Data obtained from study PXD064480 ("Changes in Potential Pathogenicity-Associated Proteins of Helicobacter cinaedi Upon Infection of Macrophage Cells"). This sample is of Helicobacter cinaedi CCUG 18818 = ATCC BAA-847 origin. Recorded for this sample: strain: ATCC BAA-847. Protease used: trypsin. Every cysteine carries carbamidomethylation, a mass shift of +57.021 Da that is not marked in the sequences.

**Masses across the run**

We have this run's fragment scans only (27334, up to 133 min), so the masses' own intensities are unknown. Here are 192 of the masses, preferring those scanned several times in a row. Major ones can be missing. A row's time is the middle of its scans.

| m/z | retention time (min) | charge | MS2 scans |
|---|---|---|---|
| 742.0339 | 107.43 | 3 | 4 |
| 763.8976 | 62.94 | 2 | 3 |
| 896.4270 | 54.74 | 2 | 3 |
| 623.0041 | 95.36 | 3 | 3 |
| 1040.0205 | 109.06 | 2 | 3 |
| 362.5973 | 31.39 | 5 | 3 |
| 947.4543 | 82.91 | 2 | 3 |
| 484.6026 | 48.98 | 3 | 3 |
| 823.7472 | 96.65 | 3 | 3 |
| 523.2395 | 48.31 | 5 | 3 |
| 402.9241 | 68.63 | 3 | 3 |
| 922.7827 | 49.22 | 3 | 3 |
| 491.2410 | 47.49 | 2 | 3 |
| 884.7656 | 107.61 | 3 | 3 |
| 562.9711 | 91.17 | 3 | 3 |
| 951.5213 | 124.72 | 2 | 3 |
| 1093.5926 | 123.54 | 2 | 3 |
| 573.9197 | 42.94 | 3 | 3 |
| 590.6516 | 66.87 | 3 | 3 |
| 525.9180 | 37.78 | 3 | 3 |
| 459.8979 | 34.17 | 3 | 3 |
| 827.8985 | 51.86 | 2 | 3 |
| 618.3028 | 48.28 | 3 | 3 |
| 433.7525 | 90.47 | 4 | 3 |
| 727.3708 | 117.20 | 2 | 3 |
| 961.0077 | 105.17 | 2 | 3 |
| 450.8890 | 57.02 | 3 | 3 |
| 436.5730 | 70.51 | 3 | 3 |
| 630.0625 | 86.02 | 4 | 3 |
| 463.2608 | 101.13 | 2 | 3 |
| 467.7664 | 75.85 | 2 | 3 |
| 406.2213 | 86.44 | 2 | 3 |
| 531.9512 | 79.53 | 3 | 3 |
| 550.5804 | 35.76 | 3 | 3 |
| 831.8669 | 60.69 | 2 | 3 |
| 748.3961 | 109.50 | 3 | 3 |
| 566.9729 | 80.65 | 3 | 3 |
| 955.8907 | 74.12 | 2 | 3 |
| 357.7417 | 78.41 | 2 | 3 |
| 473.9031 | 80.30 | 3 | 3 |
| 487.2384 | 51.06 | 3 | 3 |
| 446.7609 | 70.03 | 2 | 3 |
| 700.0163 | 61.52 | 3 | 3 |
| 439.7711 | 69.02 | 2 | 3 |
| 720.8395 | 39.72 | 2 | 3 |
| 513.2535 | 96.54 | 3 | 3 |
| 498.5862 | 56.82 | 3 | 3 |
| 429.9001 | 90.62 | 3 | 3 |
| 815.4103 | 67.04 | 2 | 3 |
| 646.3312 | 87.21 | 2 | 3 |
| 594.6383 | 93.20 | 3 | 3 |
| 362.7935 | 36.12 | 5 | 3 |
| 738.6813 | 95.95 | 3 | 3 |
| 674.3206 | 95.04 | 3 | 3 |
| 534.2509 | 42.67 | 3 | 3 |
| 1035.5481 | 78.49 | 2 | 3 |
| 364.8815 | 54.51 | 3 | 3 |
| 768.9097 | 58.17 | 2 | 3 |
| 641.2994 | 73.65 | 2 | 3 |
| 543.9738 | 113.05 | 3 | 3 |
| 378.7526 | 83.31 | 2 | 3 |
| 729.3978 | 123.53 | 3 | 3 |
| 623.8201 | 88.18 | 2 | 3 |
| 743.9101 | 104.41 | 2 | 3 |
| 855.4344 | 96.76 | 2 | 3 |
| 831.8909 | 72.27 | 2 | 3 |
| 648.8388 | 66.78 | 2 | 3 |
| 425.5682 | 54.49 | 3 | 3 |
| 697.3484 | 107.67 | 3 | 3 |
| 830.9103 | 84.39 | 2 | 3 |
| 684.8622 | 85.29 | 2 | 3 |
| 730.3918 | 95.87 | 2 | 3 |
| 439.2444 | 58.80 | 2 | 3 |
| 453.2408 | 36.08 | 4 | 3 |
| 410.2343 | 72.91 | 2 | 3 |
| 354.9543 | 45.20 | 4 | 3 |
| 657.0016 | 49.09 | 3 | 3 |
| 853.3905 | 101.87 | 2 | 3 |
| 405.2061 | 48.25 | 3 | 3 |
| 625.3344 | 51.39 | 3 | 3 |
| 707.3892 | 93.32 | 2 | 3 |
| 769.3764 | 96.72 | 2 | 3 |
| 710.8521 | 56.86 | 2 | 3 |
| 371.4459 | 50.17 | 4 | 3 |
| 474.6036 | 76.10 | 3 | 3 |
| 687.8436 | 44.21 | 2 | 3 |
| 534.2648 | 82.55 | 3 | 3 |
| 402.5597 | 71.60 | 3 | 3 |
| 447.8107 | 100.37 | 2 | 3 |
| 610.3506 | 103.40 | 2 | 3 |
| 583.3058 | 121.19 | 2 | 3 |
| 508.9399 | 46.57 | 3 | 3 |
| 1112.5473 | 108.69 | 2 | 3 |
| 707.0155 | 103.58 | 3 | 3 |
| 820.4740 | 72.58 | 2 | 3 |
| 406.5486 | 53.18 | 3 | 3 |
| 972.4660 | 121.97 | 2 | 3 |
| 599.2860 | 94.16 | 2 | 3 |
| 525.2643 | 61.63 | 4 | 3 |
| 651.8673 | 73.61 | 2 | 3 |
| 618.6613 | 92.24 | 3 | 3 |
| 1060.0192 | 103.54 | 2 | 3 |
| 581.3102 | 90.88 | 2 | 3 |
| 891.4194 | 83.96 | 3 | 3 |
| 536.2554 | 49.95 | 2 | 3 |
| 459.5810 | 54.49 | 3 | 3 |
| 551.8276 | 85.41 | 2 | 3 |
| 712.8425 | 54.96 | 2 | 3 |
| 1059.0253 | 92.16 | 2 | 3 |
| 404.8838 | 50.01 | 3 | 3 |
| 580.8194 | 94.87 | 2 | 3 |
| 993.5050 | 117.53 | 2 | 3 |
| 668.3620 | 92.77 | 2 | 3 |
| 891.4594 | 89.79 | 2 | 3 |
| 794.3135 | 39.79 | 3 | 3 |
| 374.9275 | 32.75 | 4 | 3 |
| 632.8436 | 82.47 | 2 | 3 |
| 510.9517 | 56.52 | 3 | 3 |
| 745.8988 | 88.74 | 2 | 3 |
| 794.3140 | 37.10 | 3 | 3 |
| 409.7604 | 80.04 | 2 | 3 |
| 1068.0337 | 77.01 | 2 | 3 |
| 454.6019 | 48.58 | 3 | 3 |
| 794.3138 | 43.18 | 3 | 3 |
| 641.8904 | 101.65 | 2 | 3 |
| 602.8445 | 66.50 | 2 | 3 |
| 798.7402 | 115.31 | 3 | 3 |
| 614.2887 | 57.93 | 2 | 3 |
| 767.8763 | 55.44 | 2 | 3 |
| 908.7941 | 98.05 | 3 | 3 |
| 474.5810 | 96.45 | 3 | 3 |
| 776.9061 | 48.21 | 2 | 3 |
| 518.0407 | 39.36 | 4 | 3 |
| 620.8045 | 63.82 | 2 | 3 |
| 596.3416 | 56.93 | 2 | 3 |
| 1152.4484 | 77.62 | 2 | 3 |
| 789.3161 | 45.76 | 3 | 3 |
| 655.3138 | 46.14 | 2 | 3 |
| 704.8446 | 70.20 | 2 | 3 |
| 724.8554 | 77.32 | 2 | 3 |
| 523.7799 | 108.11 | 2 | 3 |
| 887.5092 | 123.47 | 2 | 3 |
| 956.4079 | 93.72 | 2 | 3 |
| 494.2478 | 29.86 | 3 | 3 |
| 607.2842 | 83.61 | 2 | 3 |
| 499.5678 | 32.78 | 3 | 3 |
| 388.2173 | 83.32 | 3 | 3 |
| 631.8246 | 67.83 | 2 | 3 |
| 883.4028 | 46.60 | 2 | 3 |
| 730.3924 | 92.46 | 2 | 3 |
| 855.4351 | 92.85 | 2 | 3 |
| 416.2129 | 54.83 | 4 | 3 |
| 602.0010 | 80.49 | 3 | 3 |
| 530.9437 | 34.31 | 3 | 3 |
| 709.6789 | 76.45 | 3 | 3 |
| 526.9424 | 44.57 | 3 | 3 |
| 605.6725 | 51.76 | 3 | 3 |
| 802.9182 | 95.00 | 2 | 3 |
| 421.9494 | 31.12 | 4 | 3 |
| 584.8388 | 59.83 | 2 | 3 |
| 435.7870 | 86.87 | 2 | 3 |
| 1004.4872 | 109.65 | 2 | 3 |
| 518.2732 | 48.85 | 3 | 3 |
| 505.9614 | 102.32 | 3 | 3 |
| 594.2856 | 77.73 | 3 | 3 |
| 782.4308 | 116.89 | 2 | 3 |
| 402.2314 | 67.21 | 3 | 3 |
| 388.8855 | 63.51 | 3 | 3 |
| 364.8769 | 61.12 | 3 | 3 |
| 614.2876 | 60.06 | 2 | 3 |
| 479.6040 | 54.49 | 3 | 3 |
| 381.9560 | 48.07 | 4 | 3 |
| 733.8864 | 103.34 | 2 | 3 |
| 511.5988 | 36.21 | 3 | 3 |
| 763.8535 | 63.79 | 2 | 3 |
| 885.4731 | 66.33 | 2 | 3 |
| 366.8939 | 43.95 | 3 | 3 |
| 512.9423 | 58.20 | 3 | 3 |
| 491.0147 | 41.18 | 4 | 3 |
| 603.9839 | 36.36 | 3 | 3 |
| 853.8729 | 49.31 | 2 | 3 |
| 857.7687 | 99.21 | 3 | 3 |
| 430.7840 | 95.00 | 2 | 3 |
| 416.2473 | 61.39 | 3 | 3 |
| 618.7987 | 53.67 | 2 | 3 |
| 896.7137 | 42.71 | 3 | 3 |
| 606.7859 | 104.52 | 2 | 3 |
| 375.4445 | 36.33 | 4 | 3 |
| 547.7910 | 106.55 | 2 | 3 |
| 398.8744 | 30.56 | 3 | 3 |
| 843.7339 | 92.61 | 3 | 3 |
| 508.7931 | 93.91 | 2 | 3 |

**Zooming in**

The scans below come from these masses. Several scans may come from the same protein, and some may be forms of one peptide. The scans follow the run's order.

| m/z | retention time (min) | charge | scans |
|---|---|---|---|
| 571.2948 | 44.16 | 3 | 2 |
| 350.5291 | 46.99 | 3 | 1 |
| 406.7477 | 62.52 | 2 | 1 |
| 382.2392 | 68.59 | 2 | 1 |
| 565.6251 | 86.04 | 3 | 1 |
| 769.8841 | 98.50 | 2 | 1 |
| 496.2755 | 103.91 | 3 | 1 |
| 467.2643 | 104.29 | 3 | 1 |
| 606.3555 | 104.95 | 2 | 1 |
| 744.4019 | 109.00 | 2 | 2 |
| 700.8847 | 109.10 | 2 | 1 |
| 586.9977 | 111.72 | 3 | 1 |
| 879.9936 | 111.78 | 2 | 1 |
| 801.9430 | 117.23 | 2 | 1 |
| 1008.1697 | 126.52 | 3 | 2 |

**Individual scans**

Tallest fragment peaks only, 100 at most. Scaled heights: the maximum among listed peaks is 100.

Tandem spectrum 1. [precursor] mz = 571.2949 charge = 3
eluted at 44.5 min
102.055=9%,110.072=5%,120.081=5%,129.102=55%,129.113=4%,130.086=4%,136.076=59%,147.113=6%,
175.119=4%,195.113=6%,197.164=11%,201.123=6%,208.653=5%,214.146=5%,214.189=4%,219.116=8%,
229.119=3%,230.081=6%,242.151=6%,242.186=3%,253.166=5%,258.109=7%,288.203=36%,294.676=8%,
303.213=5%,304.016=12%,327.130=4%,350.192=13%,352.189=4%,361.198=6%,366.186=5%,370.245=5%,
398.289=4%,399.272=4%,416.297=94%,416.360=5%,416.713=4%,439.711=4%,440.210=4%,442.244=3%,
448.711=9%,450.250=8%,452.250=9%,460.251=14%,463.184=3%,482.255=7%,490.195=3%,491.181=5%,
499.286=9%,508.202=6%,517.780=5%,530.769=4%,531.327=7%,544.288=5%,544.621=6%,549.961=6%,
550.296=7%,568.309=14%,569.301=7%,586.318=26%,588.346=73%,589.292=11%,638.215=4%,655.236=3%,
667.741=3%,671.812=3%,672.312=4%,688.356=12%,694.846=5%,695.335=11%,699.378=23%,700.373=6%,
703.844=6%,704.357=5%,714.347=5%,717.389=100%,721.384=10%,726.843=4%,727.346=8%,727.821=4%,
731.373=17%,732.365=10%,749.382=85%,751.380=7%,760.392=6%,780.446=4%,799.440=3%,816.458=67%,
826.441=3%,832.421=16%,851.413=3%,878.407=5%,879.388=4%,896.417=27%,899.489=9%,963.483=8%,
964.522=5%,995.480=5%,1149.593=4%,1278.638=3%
Putative peptide: KIQESYM[Oxidation]VEGDLRK
Confidence: 99%
Protein: Small ribosomal subunit protein uS13 (rpsM, A0AAI8MLR9)
Matched peaks: 102.055 (E immonium), 129.102 (y1-H2O), 129.113 (R immonium), 130.086 (y1-NH3), 136.076 (Y immonium), 147.113 (y1), 201.123 (int(VE-CO)), 208.653 (y3++), 214.189 (a2), 229.119 (int(VE)), 242.151 (int(IQ)), 242.186 (b2), 258.109 (int(QE)), 294.676 (y5++), 303.213 (y2), 350.192 (y6-H2O++), 366.186 (b6-H2O++), 370.245 (b3), 398.289 (y3-H2O), 399.272 (y3-NH3), 416.297 (y3), 439.711 (b7-H2O++), 448.711 (b7++), 450.250 (y8-CH4SO++), 482.255 (y8++), 499.286 (b4), 508.202 (int(QESY)), 531.327 (y4), 549.961 (prec-CH4SO+++), 550.296 (prec-CH4SO+++ isotope), 568.309 (b5-H2O), 586.318 (b5), 588.346 (y5), 671.812 (y11++), 672.312 (y11++ isotope), 699.378 (y6-H2O), 717.389 (y6), 721.384 (a6), 726.843 (y12-H2O++), 731.373 (b6-H2O), 749.382 (b6), 816.458 (y7), 832.421 (b7-CH4SO), 878.407 (b7-H2O), 879.388 (b7-NH3), 896.417 (b7), 899.489 (y8-CH4SO), 963.483 (y8), 995.480 (b8), 1149.593 (y10-CH4SO), 1278.638 (y11-CH4SO)

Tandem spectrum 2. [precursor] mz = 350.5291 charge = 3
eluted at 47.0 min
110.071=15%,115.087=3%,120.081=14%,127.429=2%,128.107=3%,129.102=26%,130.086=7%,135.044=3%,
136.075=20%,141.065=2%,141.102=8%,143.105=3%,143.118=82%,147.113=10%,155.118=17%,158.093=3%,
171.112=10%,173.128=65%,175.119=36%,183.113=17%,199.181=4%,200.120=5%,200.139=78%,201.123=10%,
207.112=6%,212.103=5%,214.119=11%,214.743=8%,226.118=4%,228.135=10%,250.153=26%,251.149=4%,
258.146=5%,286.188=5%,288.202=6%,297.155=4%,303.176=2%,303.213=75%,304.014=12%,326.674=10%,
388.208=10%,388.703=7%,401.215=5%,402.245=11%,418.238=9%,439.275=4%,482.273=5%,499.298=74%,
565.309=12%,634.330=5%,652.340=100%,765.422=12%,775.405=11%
Putative peptide: AVNISFDKR
Confidence: 99%
Protein: Small ribosomal subunit protein uS13 (rpsM, A0AAI8MLR9)
Matched peaks: 120.081 (F immonium), 143.118 (a2), 158.093 (y1-NH3), 171.112 (b2), 173.128 (int(IS-CO)), 175.119 (y1), 183.113 (int(IS-H2O)), 200.139 (int(NI-CO)), 201.123 (int(IS)), 214.119 (int(VN)), 228.135 (int(NI)), 286.188 (y2-NH3), 303.213 (y2), 326.674 (y5++), 401.215 (y3-NH3), 418.238 (y3), 565.309 (y4), 634.330 (y5-H2O), 652.340 (y5), 765.422 (y6)

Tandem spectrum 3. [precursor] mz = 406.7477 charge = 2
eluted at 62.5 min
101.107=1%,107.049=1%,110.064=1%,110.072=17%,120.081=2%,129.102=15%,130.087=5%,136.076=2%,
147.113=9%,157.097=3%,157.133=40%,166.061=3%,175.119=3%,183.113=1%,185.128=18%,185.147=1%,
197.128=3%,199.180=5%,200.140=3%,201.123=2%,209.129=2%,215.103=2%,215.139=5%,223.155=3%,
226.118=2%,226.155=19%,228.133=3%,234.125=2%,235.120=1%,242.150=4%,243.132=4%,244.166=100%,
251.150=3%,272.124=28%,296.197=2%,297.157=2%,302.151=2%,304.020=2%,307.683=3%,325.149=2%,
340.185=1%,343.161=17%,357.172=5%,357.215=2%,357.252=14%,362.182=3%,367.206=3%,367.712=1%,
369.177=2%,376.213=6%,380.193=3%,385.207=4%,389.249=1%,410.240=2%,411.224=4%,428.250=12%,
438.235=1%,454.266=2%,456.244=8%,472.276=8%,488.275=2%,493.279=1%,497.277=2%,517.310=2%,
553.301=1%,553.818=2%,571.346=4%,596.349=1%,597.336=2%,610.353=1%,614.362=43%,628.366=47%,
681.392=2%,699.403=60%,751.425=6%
Putative peptide: IAGVDLPK
Confidence: 99%
Protein: Small ribosomal subunit protein uS13 (rpsM, A0AAI8MLR9)
Matched peaks: 101.107 (K immonium), 129.102 (y1-H2O), 130.087 (y1-NH3), 147.113 (y1), 157.097 (int(GV)), 157.133 (a2), 185.128 (b2), 215.103 (int(VD)), 226.155 (y2-H2O), 228.133 (int(AGV)), 242.150 (b3), 244.166 (y2), 272.124 (int(GVD)), 343.161 (int(AGVD)), 357.252 (y3), 385.207 (int(GVDL)), 428.250 (a5), 438.235 (b5-H2O), 454.266 (y4-H2O), 456.244 (b5), 472.276 (y4), 571.346 (y5), 610.353 (y6-H2O), 628.366 (y6), 681.392 (y7-H2O), 699.403 (y7)
Likely interfering peptide: ILEIHPQTLR/3 at m/z 407.24, with 175.119 (y1), 389.249 (y3), 517.310 (y4), 614.362 (y5), 751.425 (y6)

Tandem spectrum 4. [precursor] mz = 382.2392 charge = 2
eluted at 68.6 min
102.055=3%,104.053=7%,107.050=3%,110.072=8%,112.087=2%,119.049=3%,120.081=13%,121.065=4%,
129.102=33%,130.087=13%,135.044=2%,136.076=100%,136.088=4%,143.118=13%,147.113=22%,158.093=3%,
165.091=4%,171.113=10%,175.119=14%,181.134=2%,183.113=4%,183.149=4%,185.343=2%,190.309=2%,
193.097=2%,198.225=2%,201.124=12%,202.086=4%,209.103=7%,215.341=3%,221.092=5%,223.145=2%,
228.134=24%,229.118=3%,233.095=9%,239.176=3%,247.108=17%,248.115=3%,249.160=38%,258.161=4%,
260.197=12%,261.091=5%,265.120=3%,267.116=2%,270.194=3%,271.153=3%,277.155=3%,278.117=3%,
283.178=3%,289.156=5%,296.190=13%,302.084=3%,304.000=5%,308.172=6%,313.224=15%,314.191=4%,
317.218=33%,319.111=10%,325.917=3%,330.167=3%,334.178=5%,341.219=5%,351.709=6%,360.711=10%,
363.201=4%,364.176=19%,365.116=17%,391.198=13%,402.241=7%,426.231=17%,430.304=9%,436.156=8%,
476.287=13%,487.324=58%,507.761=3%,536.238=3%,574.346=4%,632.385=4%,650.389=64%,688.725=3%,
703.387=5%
Putative peptide: IYGIGLK
Confidence: 99%
Protein: Small ribosomal subunit protein uS13 (rpsM, A0AAI8MLR9)
Matched peaks: 129.102 (y1-H2O), 130.087 (y1-NH3), 136.076 (Y immonium), 143.118 (int(GI-CO)), 147.113 (y1), 171.113 (int(GI)), 193.097 (int(YG-CO)), 221.092 (int(YG)), 228.134 (int(GIG)), 249.160 (a2), 260.197 (y2), 277.155 (b2), 317.218 (y3), 334.178 (b3), 341.219 (int(GIGL)), 391.198 (int(YGIG)), 430.304 (y4), 487.324 (y5), 650.389 (y6)

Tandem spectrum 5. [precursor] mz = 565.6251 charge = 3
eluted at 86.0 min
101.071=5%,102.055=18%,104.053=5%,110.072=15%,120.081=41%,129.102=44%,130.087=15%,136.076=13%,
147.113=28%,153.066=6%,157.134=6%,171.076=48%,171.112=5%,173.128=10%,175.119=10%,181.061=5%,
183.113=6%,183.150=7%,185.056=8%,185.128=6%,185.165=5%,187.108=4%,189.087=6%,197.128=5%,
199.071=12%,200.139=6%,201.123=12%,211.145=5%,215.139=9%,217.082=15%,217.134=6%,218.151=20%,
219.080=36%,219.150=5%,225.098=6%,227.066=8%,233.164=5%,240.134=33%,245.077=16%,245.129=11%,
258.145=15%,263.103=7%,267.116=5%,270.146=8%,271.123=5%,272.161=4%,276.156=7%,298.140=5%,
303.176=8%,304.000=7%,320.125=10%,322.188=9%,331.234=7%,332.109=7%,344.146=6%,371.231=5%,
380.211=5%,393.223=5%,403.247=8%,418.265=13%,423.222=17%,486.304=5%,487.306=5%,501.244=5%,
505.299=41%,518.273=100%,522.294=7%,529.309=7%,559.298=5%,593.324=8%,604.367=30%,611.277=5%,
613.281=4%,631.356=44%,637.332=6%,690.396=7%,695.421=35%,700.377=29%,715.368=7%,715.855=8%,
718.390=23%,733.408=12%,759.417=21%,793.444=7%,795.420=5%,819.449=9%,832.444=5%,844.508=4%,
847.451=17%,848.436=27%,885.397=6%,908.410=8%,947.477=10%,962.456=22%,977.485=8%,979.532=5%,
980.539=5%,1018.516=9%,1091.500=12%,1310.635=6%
Putative peptide: RVFDLSEDEVSSIAK
Confidence: 99%
Protein: Small ribosomal subunit protein uS13 (rpsM, A0AAI8MLR9)
Matched peaks: 102.055 (E immonium), 120.081 (b2-NH3++), 129.102 (y1-H2O), 130.087 (y1-NH3), 147.113 (y1), 200.139 (y2-H2O), 201.123 (y2-NH3), 218.151 (y2), 272.161 (int(SIA)), 331.234 (y3), 332.109 (int(SED)), 344.146 (int(DEV)), 403.247 (b3), 418.265 (y4), 501.244 (b4-NH3), 505.299 (y5), 518.273 (b4), 604.367 (y6), 631.356 (b5), 690.396 (a6), 700.377 (b6-H2O), 718.390 (b6), 733.408 (y7), 848.436 (y8), 962.456 (b8), 977.485 (y9), 1091.500 (b9)

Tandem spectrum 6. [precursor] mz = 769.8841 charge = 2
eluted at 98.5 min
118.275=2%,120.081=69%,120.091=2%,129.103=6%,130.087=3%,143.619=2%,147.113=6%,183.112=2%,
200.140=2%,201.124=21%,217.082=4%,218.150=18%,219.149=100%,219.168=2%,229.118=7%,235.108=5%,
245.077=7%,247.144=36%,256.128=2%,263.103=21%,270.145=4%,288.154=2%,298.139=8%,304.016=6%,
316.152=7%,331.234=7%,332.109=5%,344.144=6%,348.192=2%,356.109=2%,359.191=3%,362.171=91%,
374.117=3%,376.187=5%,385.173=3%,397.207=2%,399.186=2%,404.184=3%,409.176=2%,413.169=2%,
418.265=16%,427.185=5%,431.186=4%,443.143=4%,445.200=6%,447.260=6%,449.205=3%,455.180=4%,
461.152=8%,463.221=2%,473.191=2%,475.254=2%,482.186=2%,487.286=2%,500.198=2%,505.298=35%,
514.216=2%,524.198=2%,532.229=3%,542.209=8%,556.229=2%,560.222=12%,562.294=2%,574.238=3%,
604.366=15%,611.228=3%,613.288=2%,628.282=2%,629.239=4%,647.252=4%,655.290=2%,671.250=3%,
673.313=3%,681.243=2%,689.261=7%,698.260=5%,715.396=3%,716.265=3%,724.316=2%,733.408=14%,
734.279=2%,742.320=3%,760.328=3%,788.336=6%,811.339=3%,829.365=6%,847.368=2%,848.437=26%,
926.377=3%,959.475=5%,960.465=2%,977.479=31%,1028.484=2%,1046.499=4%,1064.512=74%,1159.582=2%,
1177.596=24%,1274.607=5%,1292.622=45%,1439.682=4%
Against scan 5, this peptide measures about 156.10 Da lighter. Recurring here: that scan's y2, y3, y4, y5, y6, y7, y8 and y9. Moved by the same mass: scan 5's b3 to 247.144 (b2 here), b4 to 362.171 (b3 here), b5 to 475.254 (b4 here).
Putative peptide: VFDLSEDEVSSIAK
Confidence: 99%
Protein: Small ribosomal subunit protein uS13 (rpsM, A0AAI8MLR9)
Matched peaks: 120.081 (F immonium), 129.103 (y1-H2O), 130.087 (y1-NH3), 147.113 (y1), 200.140 (y2-H2O), 201.124 (y2-NH3), 217.082 (int(SE)), 218.150 (y2), 219.149 (a2), 229.118 (int(DL)), 235.108 (int(FD-CO)), 245.077 (int(ED)), 247.144 (b2), 263.103 (int(FD)), 270.145 (int(SSI-H2O)), 288.154 (int(SSI)), 298.139 (int(DLS-H2O)), 316.152 (int(DLS)), 331.234 (y3), 332.109 (int(SED)), 344.144 (int(DEV)), 356.109 (int(EDE-H2O)), 359.191 (int(SSIA)), 362.171 (b3), 374.117 (int(EDE)), 376.187 (int(FDL)), 418.265 (y4), 447.260 (a4), 461.152 (int(SEDE)), 463.221 (int(FDLS)), 473.191 (int(EDEV)), 475.254 (b4), 487.286 (y5-H2O), 505.298 (y5), 604.366 (y6), 673.313 (b6-H2O), 715.396 (y7-H2O), 733.408 (y7), 848.437 (y8), 959.475 (y9-H2O), 977.479 (y9), 1046.499 (y10-H2O), 1064.512 (y10), 1159.582 (y11-H2O), 1177.596 (y11), 1274.607 (y12-H2O), 1292.622 (y12), 1439.682 (y13)

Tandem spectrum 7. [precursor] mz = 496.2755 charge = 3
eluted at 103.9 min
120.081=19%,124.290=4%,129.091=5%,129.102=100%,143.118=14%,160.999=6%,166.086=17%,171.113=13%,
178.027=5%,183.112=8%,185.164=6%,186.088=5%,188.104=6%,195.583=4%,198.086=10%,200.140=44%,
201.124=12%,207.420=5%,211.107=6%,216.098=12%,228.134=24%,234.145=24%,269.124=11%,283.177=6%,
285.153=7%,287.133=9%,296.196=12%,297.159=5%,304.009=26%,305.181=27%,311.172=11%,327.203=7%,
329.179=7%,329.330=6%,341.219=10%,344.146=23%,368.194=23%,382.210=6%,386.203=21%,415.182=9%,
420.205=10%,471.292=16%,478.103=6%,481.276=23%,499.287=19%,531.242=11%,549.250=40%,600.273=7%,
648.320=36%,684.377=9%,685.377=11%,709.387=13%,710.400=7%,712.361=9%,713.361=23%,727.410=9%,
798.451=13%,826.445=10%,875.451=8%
Putative peptide: VANTIINIVEDAKS
Confidence: 99%
Protein: DUF6815 domain-containing protein (HCBAA847_0066, A0AAI8MKN8)
Matched peaks: 143.118 (a2), 171.113 (b2), 234.145 (y2), 269.124 (int(ANT-H2O)), 285.153 (b3), 287.133 (int(ANT)), 305.181 (y3), 311.172 (int(NTI-H2O)), 327.203 (int(NIV)), 329.179 (int(NTI)), 341.219 (int(IIN)), 344.146 (int(VED)), 368.194 (b4-H2O), 386.203 (b4), 415.182 (int(VEDA)), 420.205 (y4), 471.292 (a5), 481.276 (b5-H2O), 499.287 (b5), 531.242 (y5-H2O), 549.250 (y5), 648.320 (y6), 685.377 (y13-H2O++), 709.387 (b7-NH3), 875.451 (y8)

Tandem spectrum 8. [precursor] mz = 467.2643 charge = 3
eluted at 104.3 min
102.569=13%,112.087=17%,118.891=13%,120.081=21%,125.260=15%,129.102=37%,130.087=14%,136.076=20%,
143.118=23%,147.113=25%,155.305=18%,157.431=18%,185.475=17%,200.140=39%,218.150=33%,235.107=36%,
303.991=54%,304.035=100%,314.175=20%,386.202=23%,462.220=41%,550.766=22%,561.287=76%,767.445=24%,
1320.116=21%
Against scan 7, this peptide measures about 87.03 Da lighter. Shared peaks include scan 7's b4. Moved by the same mass: scan 7's y2 to 147.113 (y1 here), y3 to 218.150 (y2 here), y5 to 462.220 (y4 here), y6 to 561.287 (y5 here).
Putative peptide: VANTIINIVEDAK
Confidence: 90%
Protein: DUF6815 domain-containing protein (HCBAA847_0066, A0AAI8MKN8)
Matched peaks: 129.102 (y1-H2O), 130.087 (y1-NH3), 143.118 (a2), 147.113 (y1), 200.140 (y2-H2O), 218.150 (y2), 386.202 (b4), 462.220 (y4), 561.287 (y5)

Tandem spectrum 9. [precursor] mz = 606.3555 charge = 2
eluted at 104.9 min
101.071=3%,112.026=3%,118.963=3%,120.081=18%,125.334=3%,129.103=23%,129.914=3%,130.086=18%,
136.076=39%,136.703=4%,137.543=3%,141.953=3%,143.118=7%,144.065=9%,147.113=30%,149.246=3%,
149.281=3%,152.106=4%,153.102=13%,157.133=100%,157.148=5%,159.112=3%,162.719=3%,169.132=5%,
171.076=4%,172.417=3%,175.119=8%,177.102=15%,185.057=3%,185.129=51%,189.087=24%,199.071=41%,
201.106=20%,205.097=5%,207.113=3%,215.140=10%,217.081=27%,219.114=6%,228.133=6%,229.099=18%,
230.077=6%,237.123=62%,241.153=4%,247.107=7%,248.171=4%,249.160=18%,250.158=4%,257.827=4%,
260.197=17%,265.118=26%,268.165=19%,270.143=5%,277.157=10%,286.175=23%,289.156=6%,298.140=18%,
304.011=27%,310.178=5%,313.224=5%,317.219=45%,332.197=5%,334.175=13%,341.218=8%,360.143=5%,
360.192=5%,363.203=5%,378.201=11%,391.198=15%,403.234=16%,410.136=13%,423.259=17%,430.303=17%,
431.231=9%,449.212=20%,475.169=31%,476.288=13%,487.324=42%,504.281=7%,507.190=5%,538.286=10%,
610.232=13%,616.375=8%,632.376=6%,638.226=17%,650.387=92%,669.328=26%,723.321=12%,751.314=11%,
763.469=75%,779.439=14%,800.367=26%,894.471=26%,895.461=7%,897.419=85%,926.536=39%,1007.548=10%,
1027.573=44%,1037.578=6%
Against scan 4, this peptide measures about 448.23 Da heavier. Shared peaks include scan 4's y1, y2, y3, y4, y5 and y6.
Putative peptide: ALTYIYGIGLK
Confidence: 99%
Protein: Small ribosomal subunit protein uS13 (rpsM, A0AAI8MLR9)
Matched peaks: 129.103 (y1-H2O), 130.086 (y1-NH3), 136.076 (Y immonium), 147.113 (y1), 157.133 (a2), 185.129 (b2), 215.140 (int(LT)), 228.133 (int(GIG)), 237.123 (int(TY-CO)), 247.107 (int(TY-H2O)), 249.160 (int(YI-CO)), 260.197 (y2), 265.118 (int(TY)), 268.165 (b3-H2O), 277.157 (int(YI)), 286.175 (b3), 317.219 (y3), 334.175 (int(IYG)), 341.218 (int(GIGL)), 360.192 (int(LTY-H2O)), 378.201 (int(LTY)), 391.198 (int(YGIG)), 430.303 (y4), 431.231 (b4-H2O), 487.324 (y5), 650.387 (y6), 763.469 (y7), 926.536 (y8), 1027.573 (y9)

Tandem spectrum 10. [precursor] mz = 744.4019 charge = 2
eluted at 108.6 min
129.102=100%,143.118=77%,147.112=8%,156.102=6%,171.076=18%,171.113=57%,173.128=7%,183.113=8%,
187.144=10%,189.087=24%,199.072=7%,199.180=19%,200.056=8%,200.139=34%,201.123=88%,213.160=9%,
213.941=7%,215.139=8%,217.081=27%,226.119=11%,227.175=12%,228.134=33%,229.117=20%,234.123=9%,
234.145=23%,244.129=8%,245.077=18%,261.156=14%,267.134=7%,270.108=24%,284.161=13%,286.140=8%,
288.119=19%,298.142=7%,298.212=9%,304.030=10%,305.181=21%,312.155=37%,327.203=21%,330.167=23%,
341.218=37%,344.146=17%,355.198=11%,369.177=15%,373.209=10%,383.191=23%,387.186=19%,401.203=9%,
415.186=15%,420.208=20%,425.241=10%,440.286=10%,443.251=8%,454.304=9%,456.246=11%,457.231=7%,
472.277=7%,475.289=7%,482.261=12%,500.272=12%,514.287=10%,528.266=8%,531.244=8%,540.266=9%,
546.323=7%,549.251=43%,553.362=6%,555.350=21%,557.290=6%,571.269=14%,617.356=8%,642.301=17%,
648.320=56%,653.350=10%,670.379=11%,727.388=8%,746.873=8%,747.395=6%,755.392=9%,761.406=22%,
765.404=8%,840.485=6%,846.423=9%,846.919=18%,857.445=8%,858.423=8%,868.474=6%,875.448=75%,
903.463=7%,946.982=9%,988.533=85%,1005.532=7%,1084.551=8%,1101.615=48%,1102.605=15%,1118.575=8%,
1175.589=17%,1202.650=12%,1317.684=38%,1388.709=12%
Compared with scan 7, this peptide measures about 0.98 Da heavier. Shared peaks include scan 7's b2, y2, y3, y4, y5, y6 and y8. Shifted by that mass: scan 7's b3 to 286.140, b4 to 387.186, b5 to 500.272.
Putative peptide: VAN[Deamidated]TIINIVEDAKS
Confidence: 99%
Protein: DUF6815 domain-containing protein (HCBAA847_0066, A0AAI8MKN8)
Matched peaks: 143.118 (a2), 171.113 (b2), 234.145 (y2), 270.108 (int(AN[Deamidated]T-H2O)), 286.140 (b3), 288.119 (int(AN[Deamidated]T)), 305.181 (y3), 312.155 (int(N[Deamidated]TI-H2O)), 327.203 (int(NIV)), 330.167 (int(N[Deamidated]TI)), 341.218 (int(IIN)), 344.146 (int(VED)), 369.177 (b4-H2O), 387.186 (b4), 401.203 (int(AN[Deamidated]TI)), 420.208 (y4), 440.286 (int(INIV)), 443.251 (int(N[Deamidated]TII)), 454.304 (int(IINI)), 456.246 (int(NIVE)), 457.231 (int(IVED)), 472.277 (a5), 482.261 (b5-H2O), 500.272 (b5), 531.244 (y5-H2O), 549.251 (y5), 648.320 (y6), 727.388 (b7), 761.406 (y7), 840.485 (b8), 857.445 (y8-H2O), 858.423 (y8-NH3), 875.448 (y8), 988.533 (y9), 1101.615 (y10), 1202.650 (y11), 1317.684 (y12), 1388.709 (y13)

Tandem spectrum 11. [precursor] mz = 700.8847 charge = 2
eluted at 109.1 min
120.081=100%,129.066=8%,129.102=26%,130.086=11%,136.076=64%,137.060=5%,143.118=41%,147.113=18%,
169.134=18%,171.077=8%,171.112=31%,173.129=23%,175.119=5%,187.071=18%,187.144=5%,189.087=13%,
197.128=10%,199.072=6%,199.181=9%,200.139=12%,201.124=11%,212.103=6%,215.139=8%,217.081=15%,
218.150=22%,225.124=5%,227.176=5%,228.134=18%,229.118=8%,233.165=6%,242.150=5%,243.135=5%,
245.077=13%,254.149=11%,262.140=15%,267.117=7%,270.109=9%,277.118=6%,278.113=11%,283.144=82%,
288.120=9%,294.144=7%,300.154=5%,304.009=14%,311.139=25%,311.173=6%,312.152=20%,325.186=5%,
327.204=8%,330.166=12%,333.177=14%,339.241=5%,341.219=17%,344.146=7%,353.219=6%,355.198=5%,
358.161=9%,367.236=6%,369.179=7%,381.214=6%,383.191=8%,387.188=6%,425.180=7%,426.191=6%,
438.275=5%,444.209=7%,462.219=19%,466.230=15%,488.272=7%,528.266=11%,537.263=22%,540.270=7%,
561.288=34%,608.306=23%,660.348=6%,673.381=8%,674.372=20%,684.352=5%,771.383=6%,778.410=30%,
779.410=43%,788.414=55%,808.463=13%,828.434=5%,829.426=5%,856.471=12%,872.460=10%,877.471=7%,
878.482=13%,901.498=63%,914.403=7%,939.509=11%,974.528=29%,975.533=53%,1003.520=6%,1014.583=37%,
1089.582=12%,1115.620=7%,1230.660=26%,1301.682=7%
Compared with scan 8, this peptide measures about 0.98 Da heavier. Shared peaks include that scan's y1, y2, y4 and y5. Moved by the same mass: scan 8's b4 to 387.188.
Putative peptide: VAN[Deamidated]TIINIVEDAK
Confidence: 99%
Protein: DUF6815 domain-containing protein (HCBAA847_0066, A0AAI8MKN8)
Matched peaks: 129.102 (y1-H2O), 130.086 (y1-NH3), 143.118 (a2), 147.113 (y1), 171.112 (b2), 200.139 (y2-H2O), 201.124 (y2-NH3), 218.150 (y2), 270.109 (int(AN[Deamidated]T-H2O)), 288.120 (int(AN[Deamidated]T)), 327.204 (int(NIV)), 330.166 (int(N[Deamidated]TI)), 333.177 (y3), 341.219 (int(IIN)), 344.146 (int(VED)), 369.179 (b4-H2O), 387.188 (b4), 444.209 (y4-H2O), 462.219 (y4), 561.288 (y5), 674.372 (y6), 771.383 (y7-NH3), 788.414 (y7), 901.498 (y8), 1014.583 (y9), 1230.660 (y11), 1301.682 (y12)

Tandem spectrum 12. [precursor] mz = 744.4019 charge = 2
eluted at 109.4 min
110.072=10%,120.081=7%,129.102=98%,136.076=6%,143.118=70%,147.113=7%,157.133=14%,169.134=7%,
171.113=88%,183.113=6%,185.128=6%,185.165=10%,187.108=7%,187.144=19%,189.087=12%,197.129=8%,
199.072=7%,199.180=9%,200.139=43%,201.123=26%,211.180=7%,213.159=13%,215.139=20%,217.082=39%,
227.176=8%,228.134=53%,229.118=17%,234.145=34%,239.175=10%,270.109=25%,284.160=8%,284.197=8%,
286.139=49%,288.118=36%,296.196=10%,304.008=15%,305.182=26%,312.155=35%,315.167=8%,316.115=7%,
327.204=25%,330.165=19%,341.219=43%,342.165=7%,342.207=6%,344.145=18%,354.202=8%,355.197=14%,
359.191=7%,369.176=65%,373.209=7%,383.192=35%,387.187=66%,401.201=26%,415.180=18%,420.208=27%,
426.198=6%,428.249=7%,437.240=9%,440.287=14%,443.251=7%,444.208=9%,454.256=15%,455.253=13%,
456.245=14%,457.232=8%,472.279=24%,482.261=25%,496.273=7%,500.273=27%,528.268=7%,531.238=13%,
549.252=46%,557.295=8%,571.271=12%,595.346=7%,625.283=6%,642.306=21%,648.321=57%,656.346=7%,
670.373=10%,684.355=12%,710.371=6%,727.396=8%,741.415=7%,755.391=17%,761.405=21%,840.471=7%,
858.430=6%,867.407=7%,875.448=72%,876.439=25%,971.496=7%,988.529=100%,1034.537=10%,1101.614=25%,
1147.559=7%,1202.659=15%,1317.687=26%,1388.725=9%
The same precursor as scan 10. The peaks in common include scan 10's y6, y7, y8, y9, y10, y11, y12 and y13.
Putative peptide: VAN[Deamidated]TIINIVEDAKS
Confidence: 99%
Protein: DUF6815 domain-containing protein (HCBAA847_0066, A0AAI8MKN8)
Matched peaks: 143.118 (a2), 171.113 (b2), 185.165 (int(IV-CO)), 187.144 (int(TI-CO)), 189.087 (int(N[Deamidated]T-CO)), 197.129 (int(TI-H2O)), 199.072 (int(N[Deamidated]T-H2O)), 199.180 (int(II-CO)), 200.139 (int(AK)), 201.123 (int(VE-CO)), 213.159 (int(IV)), 215.139 (int(TI)), 217.082 (int(N[Deamidated]T)), 227.176 (int(II)), 228.134 (int(IN)), 229.118 (int(VE)), 234.145 (y2), 270.109 (int(AN[Deamidated]T-H2O)), 286.139 (b3), 288.118 (int(AN[Deamidated]T)), 305.182 (y3), 312.155 (int(N[Deamidated]TI-H2O)), 315.167 (int(DAK)), 316.115 (int(EDA)), 327.204 (int(NIV)), 330.165 (int(N[Deamidated]TI)), 341.219 (int(IIN)), 344.145 (int(VED)), 359.191 (a4), 369.176 (b4-H2O), 387.187 (b4), 401.201 (int(AN[Deamidated]TI)), 415.180 (int(VEDA)), 420.208 (y4), 440.287 (int(INIV)), 443.251 (int(N[Deamidated]TII)), 444.208 (int(EDAK)), 456.245 (int(NIVE)), 457.232 (int(IVED)), 472.279 (a5), 482.261 (b5-H2O), 500.273 (b5), 531.238 (y5-H2O), 549.252 (y5), 595.346 (b6-H2O), 648.321 (y6), 710.371 (b7-NH3), 727.396 (b7), 761.405 (y7), 875.448 (y8), 971.496 (y9-NH3), 988.529 (y9), 1101.614 (y10), 1202.659 (y11), 1317.687 (y12), 1388.725 (y13)

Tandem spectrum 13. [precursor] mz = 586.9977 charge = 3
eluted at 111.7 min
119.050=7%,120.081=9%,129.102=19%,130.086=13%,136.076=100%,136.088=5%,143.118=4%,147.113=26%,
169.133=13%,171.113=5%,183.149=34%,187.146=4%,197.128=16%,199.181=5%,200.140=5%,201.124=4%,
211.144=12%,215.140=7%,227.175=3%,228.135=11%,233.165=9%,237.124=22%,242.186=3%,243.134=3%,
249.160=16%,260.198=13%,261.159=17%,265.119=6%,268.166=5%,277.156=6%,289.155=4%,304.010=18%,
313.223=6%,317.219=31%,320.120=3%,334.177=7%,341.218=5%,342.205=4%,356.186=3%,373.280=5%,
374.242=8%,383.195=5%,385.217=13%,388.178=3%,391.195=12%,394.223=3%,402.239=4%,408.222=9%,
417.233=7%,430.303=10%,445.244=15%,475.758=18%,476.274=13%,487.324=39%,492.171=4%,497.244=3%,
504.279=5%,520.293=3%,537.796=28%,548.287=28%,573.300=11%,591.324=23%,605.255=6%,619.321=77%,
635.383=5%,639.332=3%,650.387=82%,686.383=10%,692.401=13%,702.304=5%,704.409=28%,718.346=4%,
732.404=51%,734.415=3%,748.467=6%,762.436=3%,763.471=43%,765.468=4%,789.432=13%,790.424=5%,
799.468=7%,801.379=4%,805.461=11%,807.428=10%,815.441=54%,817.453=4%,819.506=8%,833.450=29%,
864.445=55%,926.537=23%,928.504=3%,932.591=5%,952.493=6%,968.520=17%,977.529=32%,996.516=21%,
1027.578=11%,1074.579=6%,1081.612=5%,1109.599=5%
Compared with scan 9, the neutral mass is about 547.27 Da heavier. The peaks in common include that scan's y2, y3, y4, y5, y6, y7, y8 and y9. Moved by the same mass: that scan's b2 to 732.404 (b6 here), b3 to 833.450 (b7 here).
Putative peptide: RVEYALTYIYGIGLK
Confidence: 99%
Protein: Small ribosomal subunit protein uS13 (rpsM, A0AAI8MLR9)
Matched peaks: 129.102 (y1-H2O), 130.086 (y1-NH3), 136.076 (Y immonium), 143.118 (int(GI-CO)), 147.113 (y1), 171.113 (int(GI)), 187.146 (int(LT-CO)), 197.128 (int(LT-H2O)), 215.140 (int(LT)), 228.135 (int(GIG)), 237.124 (int(TY-CO)), 242.186 (y2-H2O), 249.160 (int(YI-CO)), 260.198 (y2), 265.119 (int(TY)), 277.156 (int(YI)), 317.219 (y3), 334.177 (int(IYG)), 341.218 (int(GIGL)), 385.217 (b3), 391.195 (int(YGIG)), 408.222 (b7-H2O++), 417.233 (b7++), 430.303 (y4), 487.324 (y5), 548.287 (b4), 591.324 (a5), 619.321 (b5), 650.387 (y6), 704.409 (a6), 732.404 (b6), 763.471 (y7), 805.461 (a7), 815.441 (b7-H2O), 833.450 (b7), 926.537 (y8), 968.520 (a8), 996.516 (b8), 1027.578 (y9), 1081.612 (a9), 1109.599 (b9)
Likely interfering peptide: LFLIIGAPGSGK/2 at m/z 586.86, with 261.159 (b2), 374.242 (b3), 445.244 (y5), 573.300 (y7), 686.383 (y8), 799.468 (y9)

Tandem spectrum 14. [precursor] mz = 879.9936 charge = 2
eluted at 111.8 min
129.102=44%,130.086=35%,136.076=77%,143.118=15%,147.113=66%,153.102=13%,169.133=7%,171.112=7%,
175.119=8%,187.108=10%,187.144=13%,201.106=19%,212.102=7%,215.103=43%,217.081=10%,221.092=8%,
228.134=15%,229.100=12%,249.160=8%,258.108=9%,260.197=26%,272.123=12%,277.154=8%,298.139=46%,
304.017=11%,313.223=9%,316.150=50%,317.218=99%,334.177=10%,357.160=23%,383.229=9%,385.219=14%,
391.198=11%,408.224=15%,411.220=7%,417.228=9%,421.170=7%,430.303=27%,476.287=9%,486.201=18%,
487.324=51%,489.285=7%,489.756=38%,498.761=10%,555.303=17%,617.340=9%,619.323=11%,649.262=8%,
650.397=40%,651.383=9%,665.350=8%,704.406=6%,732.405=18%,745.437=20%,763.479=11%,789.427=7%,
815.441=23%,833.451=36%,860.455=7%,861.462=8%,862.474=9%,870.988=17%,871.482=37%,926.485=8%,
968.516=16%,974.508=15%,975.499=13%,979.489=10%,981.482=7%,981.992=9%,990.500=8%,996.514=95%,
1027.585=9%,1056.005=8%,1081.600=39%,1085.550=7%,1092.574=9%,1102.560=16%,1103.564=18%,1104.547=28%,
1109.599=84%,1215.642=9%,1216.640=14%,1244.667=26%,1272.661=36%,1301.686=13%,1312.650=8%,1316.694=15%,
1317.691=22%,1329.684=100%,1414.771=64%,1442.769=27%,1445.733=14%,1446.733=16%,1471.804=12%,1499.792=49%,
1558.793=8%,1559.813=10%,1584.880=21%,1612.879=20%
Same neutral mass as scan 13, at another charge and at about the same time. Recurring here: that scan's b9, y1, y2, y3, y4, y5, y7 and y9.
Putative peptide: RVEYALTYIYGIGLK
Confidence: 99%
Protein: Small ribosomal subunit protein uS13 (rpsM, A0AAI8MLR9)
Matched peaks: 129.102 (y1-H2O), 130.086 (y1-NH3), 136.076 (Y immonium), 143.118 (int(GI-CO)), 147.113 (y1), 171.112 (int(GI)), 221.092 (int(YG)), 228.134 (int(GIG)), 249.160 (int(YI-CO)), 260.197 (y2), 277.154 (int(YI)), 317.218 (y3), 334.177 (int(IYG)), 385.219 (b3), 391.198 (int(YGIG)), 408.224 (b7-H2O++), 417.228 (b7++), 430.303 (y4), 487.324 (y5), 489.756 (b8-H2O++), 498.761 (b8++), 555.303 (b9++), 619.323 (b5), 665.350 (b11++), 704.406 (a6), 732.405 (b6), 763.479 (y7), 815.441 (b7-H2O), 833.451 (b7), 870.988 (prec-H2O++), 871.482 (prec-NH3++), 968.516 (a8), 979.489 (b8-NH3), 996.514 (b8), 1027.585 (y9), 1081.600 (a9), 1092.574 (b9-NH3), 1109.599 (b9), 1244.667 (a10), 1272.661 (b10), 1301.686 (a11), 1312.650 (b11-NH3), 1329.684 (b11), 1414.771 (a12), 1442.769 (b12), 1471.804 (a13), 1499.792 (b13), 1584.880 (y14-H2O), 1612.879 (b14)
Likely interfering peptide: VDTLPMQEYLETLQNDKQQSVR/3 at m/z 879.11, with 175.119 (y1), 215.103 (b2), 316.150 (b3), 617.340 (y5), 745.437 (y6), 860.455 (y7), 974.508 (y8), 1102.560 (y9), 1215.642 (y10), 1316.694 (y11), 1445.733 (y12)

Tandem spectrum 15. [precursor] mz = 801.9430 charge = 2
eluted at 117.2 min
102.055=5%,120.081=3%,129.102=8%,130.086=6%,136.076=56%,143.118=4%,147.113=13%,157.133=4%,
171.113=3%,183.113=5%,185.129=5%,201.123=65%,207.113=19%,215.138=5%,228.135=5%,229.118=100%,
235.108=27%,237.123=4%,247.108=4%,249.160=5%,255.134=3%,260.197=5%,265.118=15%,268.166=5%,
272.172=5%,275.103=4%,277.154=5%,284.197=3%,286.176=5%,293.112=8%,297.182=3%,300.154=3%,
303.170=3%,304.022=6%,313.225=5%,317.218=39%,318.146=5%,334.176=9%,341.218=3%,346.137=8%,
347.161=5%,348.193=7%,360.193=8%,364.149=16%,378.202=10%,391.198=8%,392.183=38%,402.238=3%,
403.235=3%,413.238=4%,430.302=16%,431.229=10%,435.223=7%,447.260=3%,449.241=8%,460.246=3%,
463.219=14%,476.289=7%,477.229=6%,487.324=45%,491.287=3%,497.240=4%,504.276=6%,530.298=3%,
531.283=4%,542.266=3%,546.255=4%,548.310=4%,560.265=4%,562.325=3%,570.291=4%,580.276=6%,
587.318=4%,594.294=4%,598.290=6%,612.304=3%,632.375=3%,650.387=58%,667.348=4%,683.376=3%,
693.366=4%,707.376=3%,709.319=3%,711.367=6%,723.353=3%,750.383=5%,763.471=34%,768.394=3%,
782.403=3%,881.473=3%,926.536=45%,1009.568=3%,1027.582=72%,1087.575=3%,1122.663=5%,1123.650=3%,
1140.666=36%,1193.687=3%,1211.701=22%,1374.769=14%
Relative to scan 13, the neutral mass is about 156.10 Da lighter. Recurring here: that scan's y2, y3, y4, y5, y6, y7, y8 and y9. Shifted by that mass: scan 13's b3 to 229.118 (b2 here), b4 to 392.183 (b3 here), b5 to 463.219 (b4 here).
Putative peptide: VEYALTYIYGIGLK
Confidence: 99%
Protein: Small ribosomal subunit protein uS13 (rpsM, A0AAI8MLR9)
Matched peaks: 102.055 (E immonium), 129.102 (y1-H2O), 130.086 (y1-NH3), 136.076 (Y immonium), 143.118 (int(GI-CO)), 147.113 (y1), 157.133 (int(AL-CO)), 171.113 (int(GI)), 185.129 (int(AL)), 201.123 (a2), 207.113 (int(YA-CO)), 215.138 (int(LT)), 228.135 (int(GIG)), 229.118 (b2), 235.108 (int(YA)), 237.123 (int(TY-CO)), 247.108 (int(TY-H2O)), 249.160 (int(YI-CO)), 260.197 (y2), 265.118 (int(TY)), 268.166 (int(ALT-H2O)), 275.103 (int(EY-H2O)), 277.154 (int(YI)), 284.197 (int(IGL)), 286.176 (int(ALT)), 293.112 (int(EY)), 317.218 (y3), 334.176 (int(IYG)), 341.218 (int(GIGL)), 346.137 (int(EYA-H2O)), 348.193 (int(YAL)), 360.193 (int(LTY-H2O)), 364.149 (int(EYA)), 378.202 (int(LTY)), 391.198 (int(YGIG)), 392.183 (b3), 430.302 (y4), 435.223 (a4), 447.260 (int(IYGI)), 449.241 (int(YALT)), 463.219 (b4), 487.324 (y5), 491.287 (int(LTYI)), 497.240 (int(YIYG)), 562.325 (y10-NH3++), 650.387 (y6), 763.471 (y7), 926.536 (y8), 1009.568 (y9-H2O), 1027.582 (y9), 1122.663 (y10-H2O), 1140.666 (y10), 1193.687 (y11-H2O), 1211.701 (y11), 1374.769 (y12)

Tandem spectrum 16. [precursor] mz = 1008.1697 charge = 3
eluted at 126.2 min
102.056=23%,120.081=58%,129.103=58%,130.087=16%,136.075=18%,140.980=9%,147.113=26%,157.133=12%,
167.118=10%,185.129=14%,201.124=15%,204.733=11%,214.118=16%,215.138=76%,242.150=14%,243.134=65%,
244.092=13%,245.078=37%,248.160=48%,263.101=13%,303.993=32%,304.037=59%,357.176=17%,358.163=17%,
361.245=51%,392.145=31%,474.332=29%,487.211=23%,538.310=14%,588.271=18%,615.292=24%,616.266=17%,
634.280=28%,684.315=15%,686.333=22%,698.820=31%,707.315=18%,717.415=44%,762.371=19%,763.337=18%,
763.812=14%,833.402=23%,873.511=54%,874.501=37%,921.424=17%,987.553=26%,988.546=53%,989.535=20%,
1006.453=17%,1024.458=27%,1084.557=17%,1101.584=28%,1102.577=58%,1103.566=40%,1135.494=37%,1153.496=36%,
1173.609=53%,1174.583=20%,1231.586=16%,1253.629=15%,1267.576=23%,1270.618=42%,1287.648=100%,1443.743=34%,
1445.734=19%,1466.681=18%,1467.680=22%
Putative peptide: no reliable match

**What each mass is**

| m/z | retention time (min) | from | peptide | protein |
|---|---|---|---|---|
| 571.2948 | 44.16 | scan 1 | KIQESYM[Oxidation]VEGDLRK | rpsM |
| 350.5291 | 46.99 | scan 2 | AVNISFDKR | rpsM |
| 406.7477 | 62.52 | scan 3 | IAGVDLPK | rpsM |
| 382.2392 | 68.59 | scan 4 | IYGIGLK | rpsM |
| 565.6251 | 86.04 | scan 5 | RVFDLSEDEVSSIAK | rpsM |
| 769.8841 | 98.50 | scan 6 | VFDLSEDEVSSIAK | rpsM |
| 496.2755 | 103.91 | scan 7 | VANTIINIVEDAKS | DUF6815 domain-containing protein (A0AAI8MKN8) |
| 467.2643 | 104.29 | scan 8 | VANTIINIVEDAK | DUF6815 domain-containing protein (A0AAI8MKN8) |
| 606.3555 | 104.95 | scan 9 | ALTYIYGIGLK | rpsM |
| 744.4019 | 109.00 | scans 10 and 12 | VAN[Deamidated]TIINIVEDAKS | DUF6815 domain-containing protein (A0AAI8MKN8) |
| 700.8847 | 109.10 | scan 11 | VAN[Deamidated]TIINIVEDAK | DUF6815 domain-containing protein (A0AAI8MKN8) |
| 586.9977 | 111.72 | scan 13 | RVEYALTYIYGIGLK | rpsM |
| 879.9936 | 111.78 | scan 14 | RVEYALTYIYGIGLK | rpsM |
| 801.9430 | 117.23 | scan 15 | VEYALTYIYGIGLK | rpsM |
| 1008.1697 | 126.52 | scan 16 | not assigned | - |

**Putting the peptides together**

- Scans 1, 2, 3, 4, 5, 6, 9, 13, 14 and 15: 9 peptides of Small ribosomal subunit protein uS13 (rpsM, A0AAI8MLR9). These scans cover residues 4-11, 14-28 and 36-72 of its 120 residues.
- Scans 7, 8, 10, 11 and 12: 2 peptides of DUF6815 domain-containing protein (HCBAA847_0066, A0AAI8MKN8). These scans cover residues 359-372 of its 372 residues.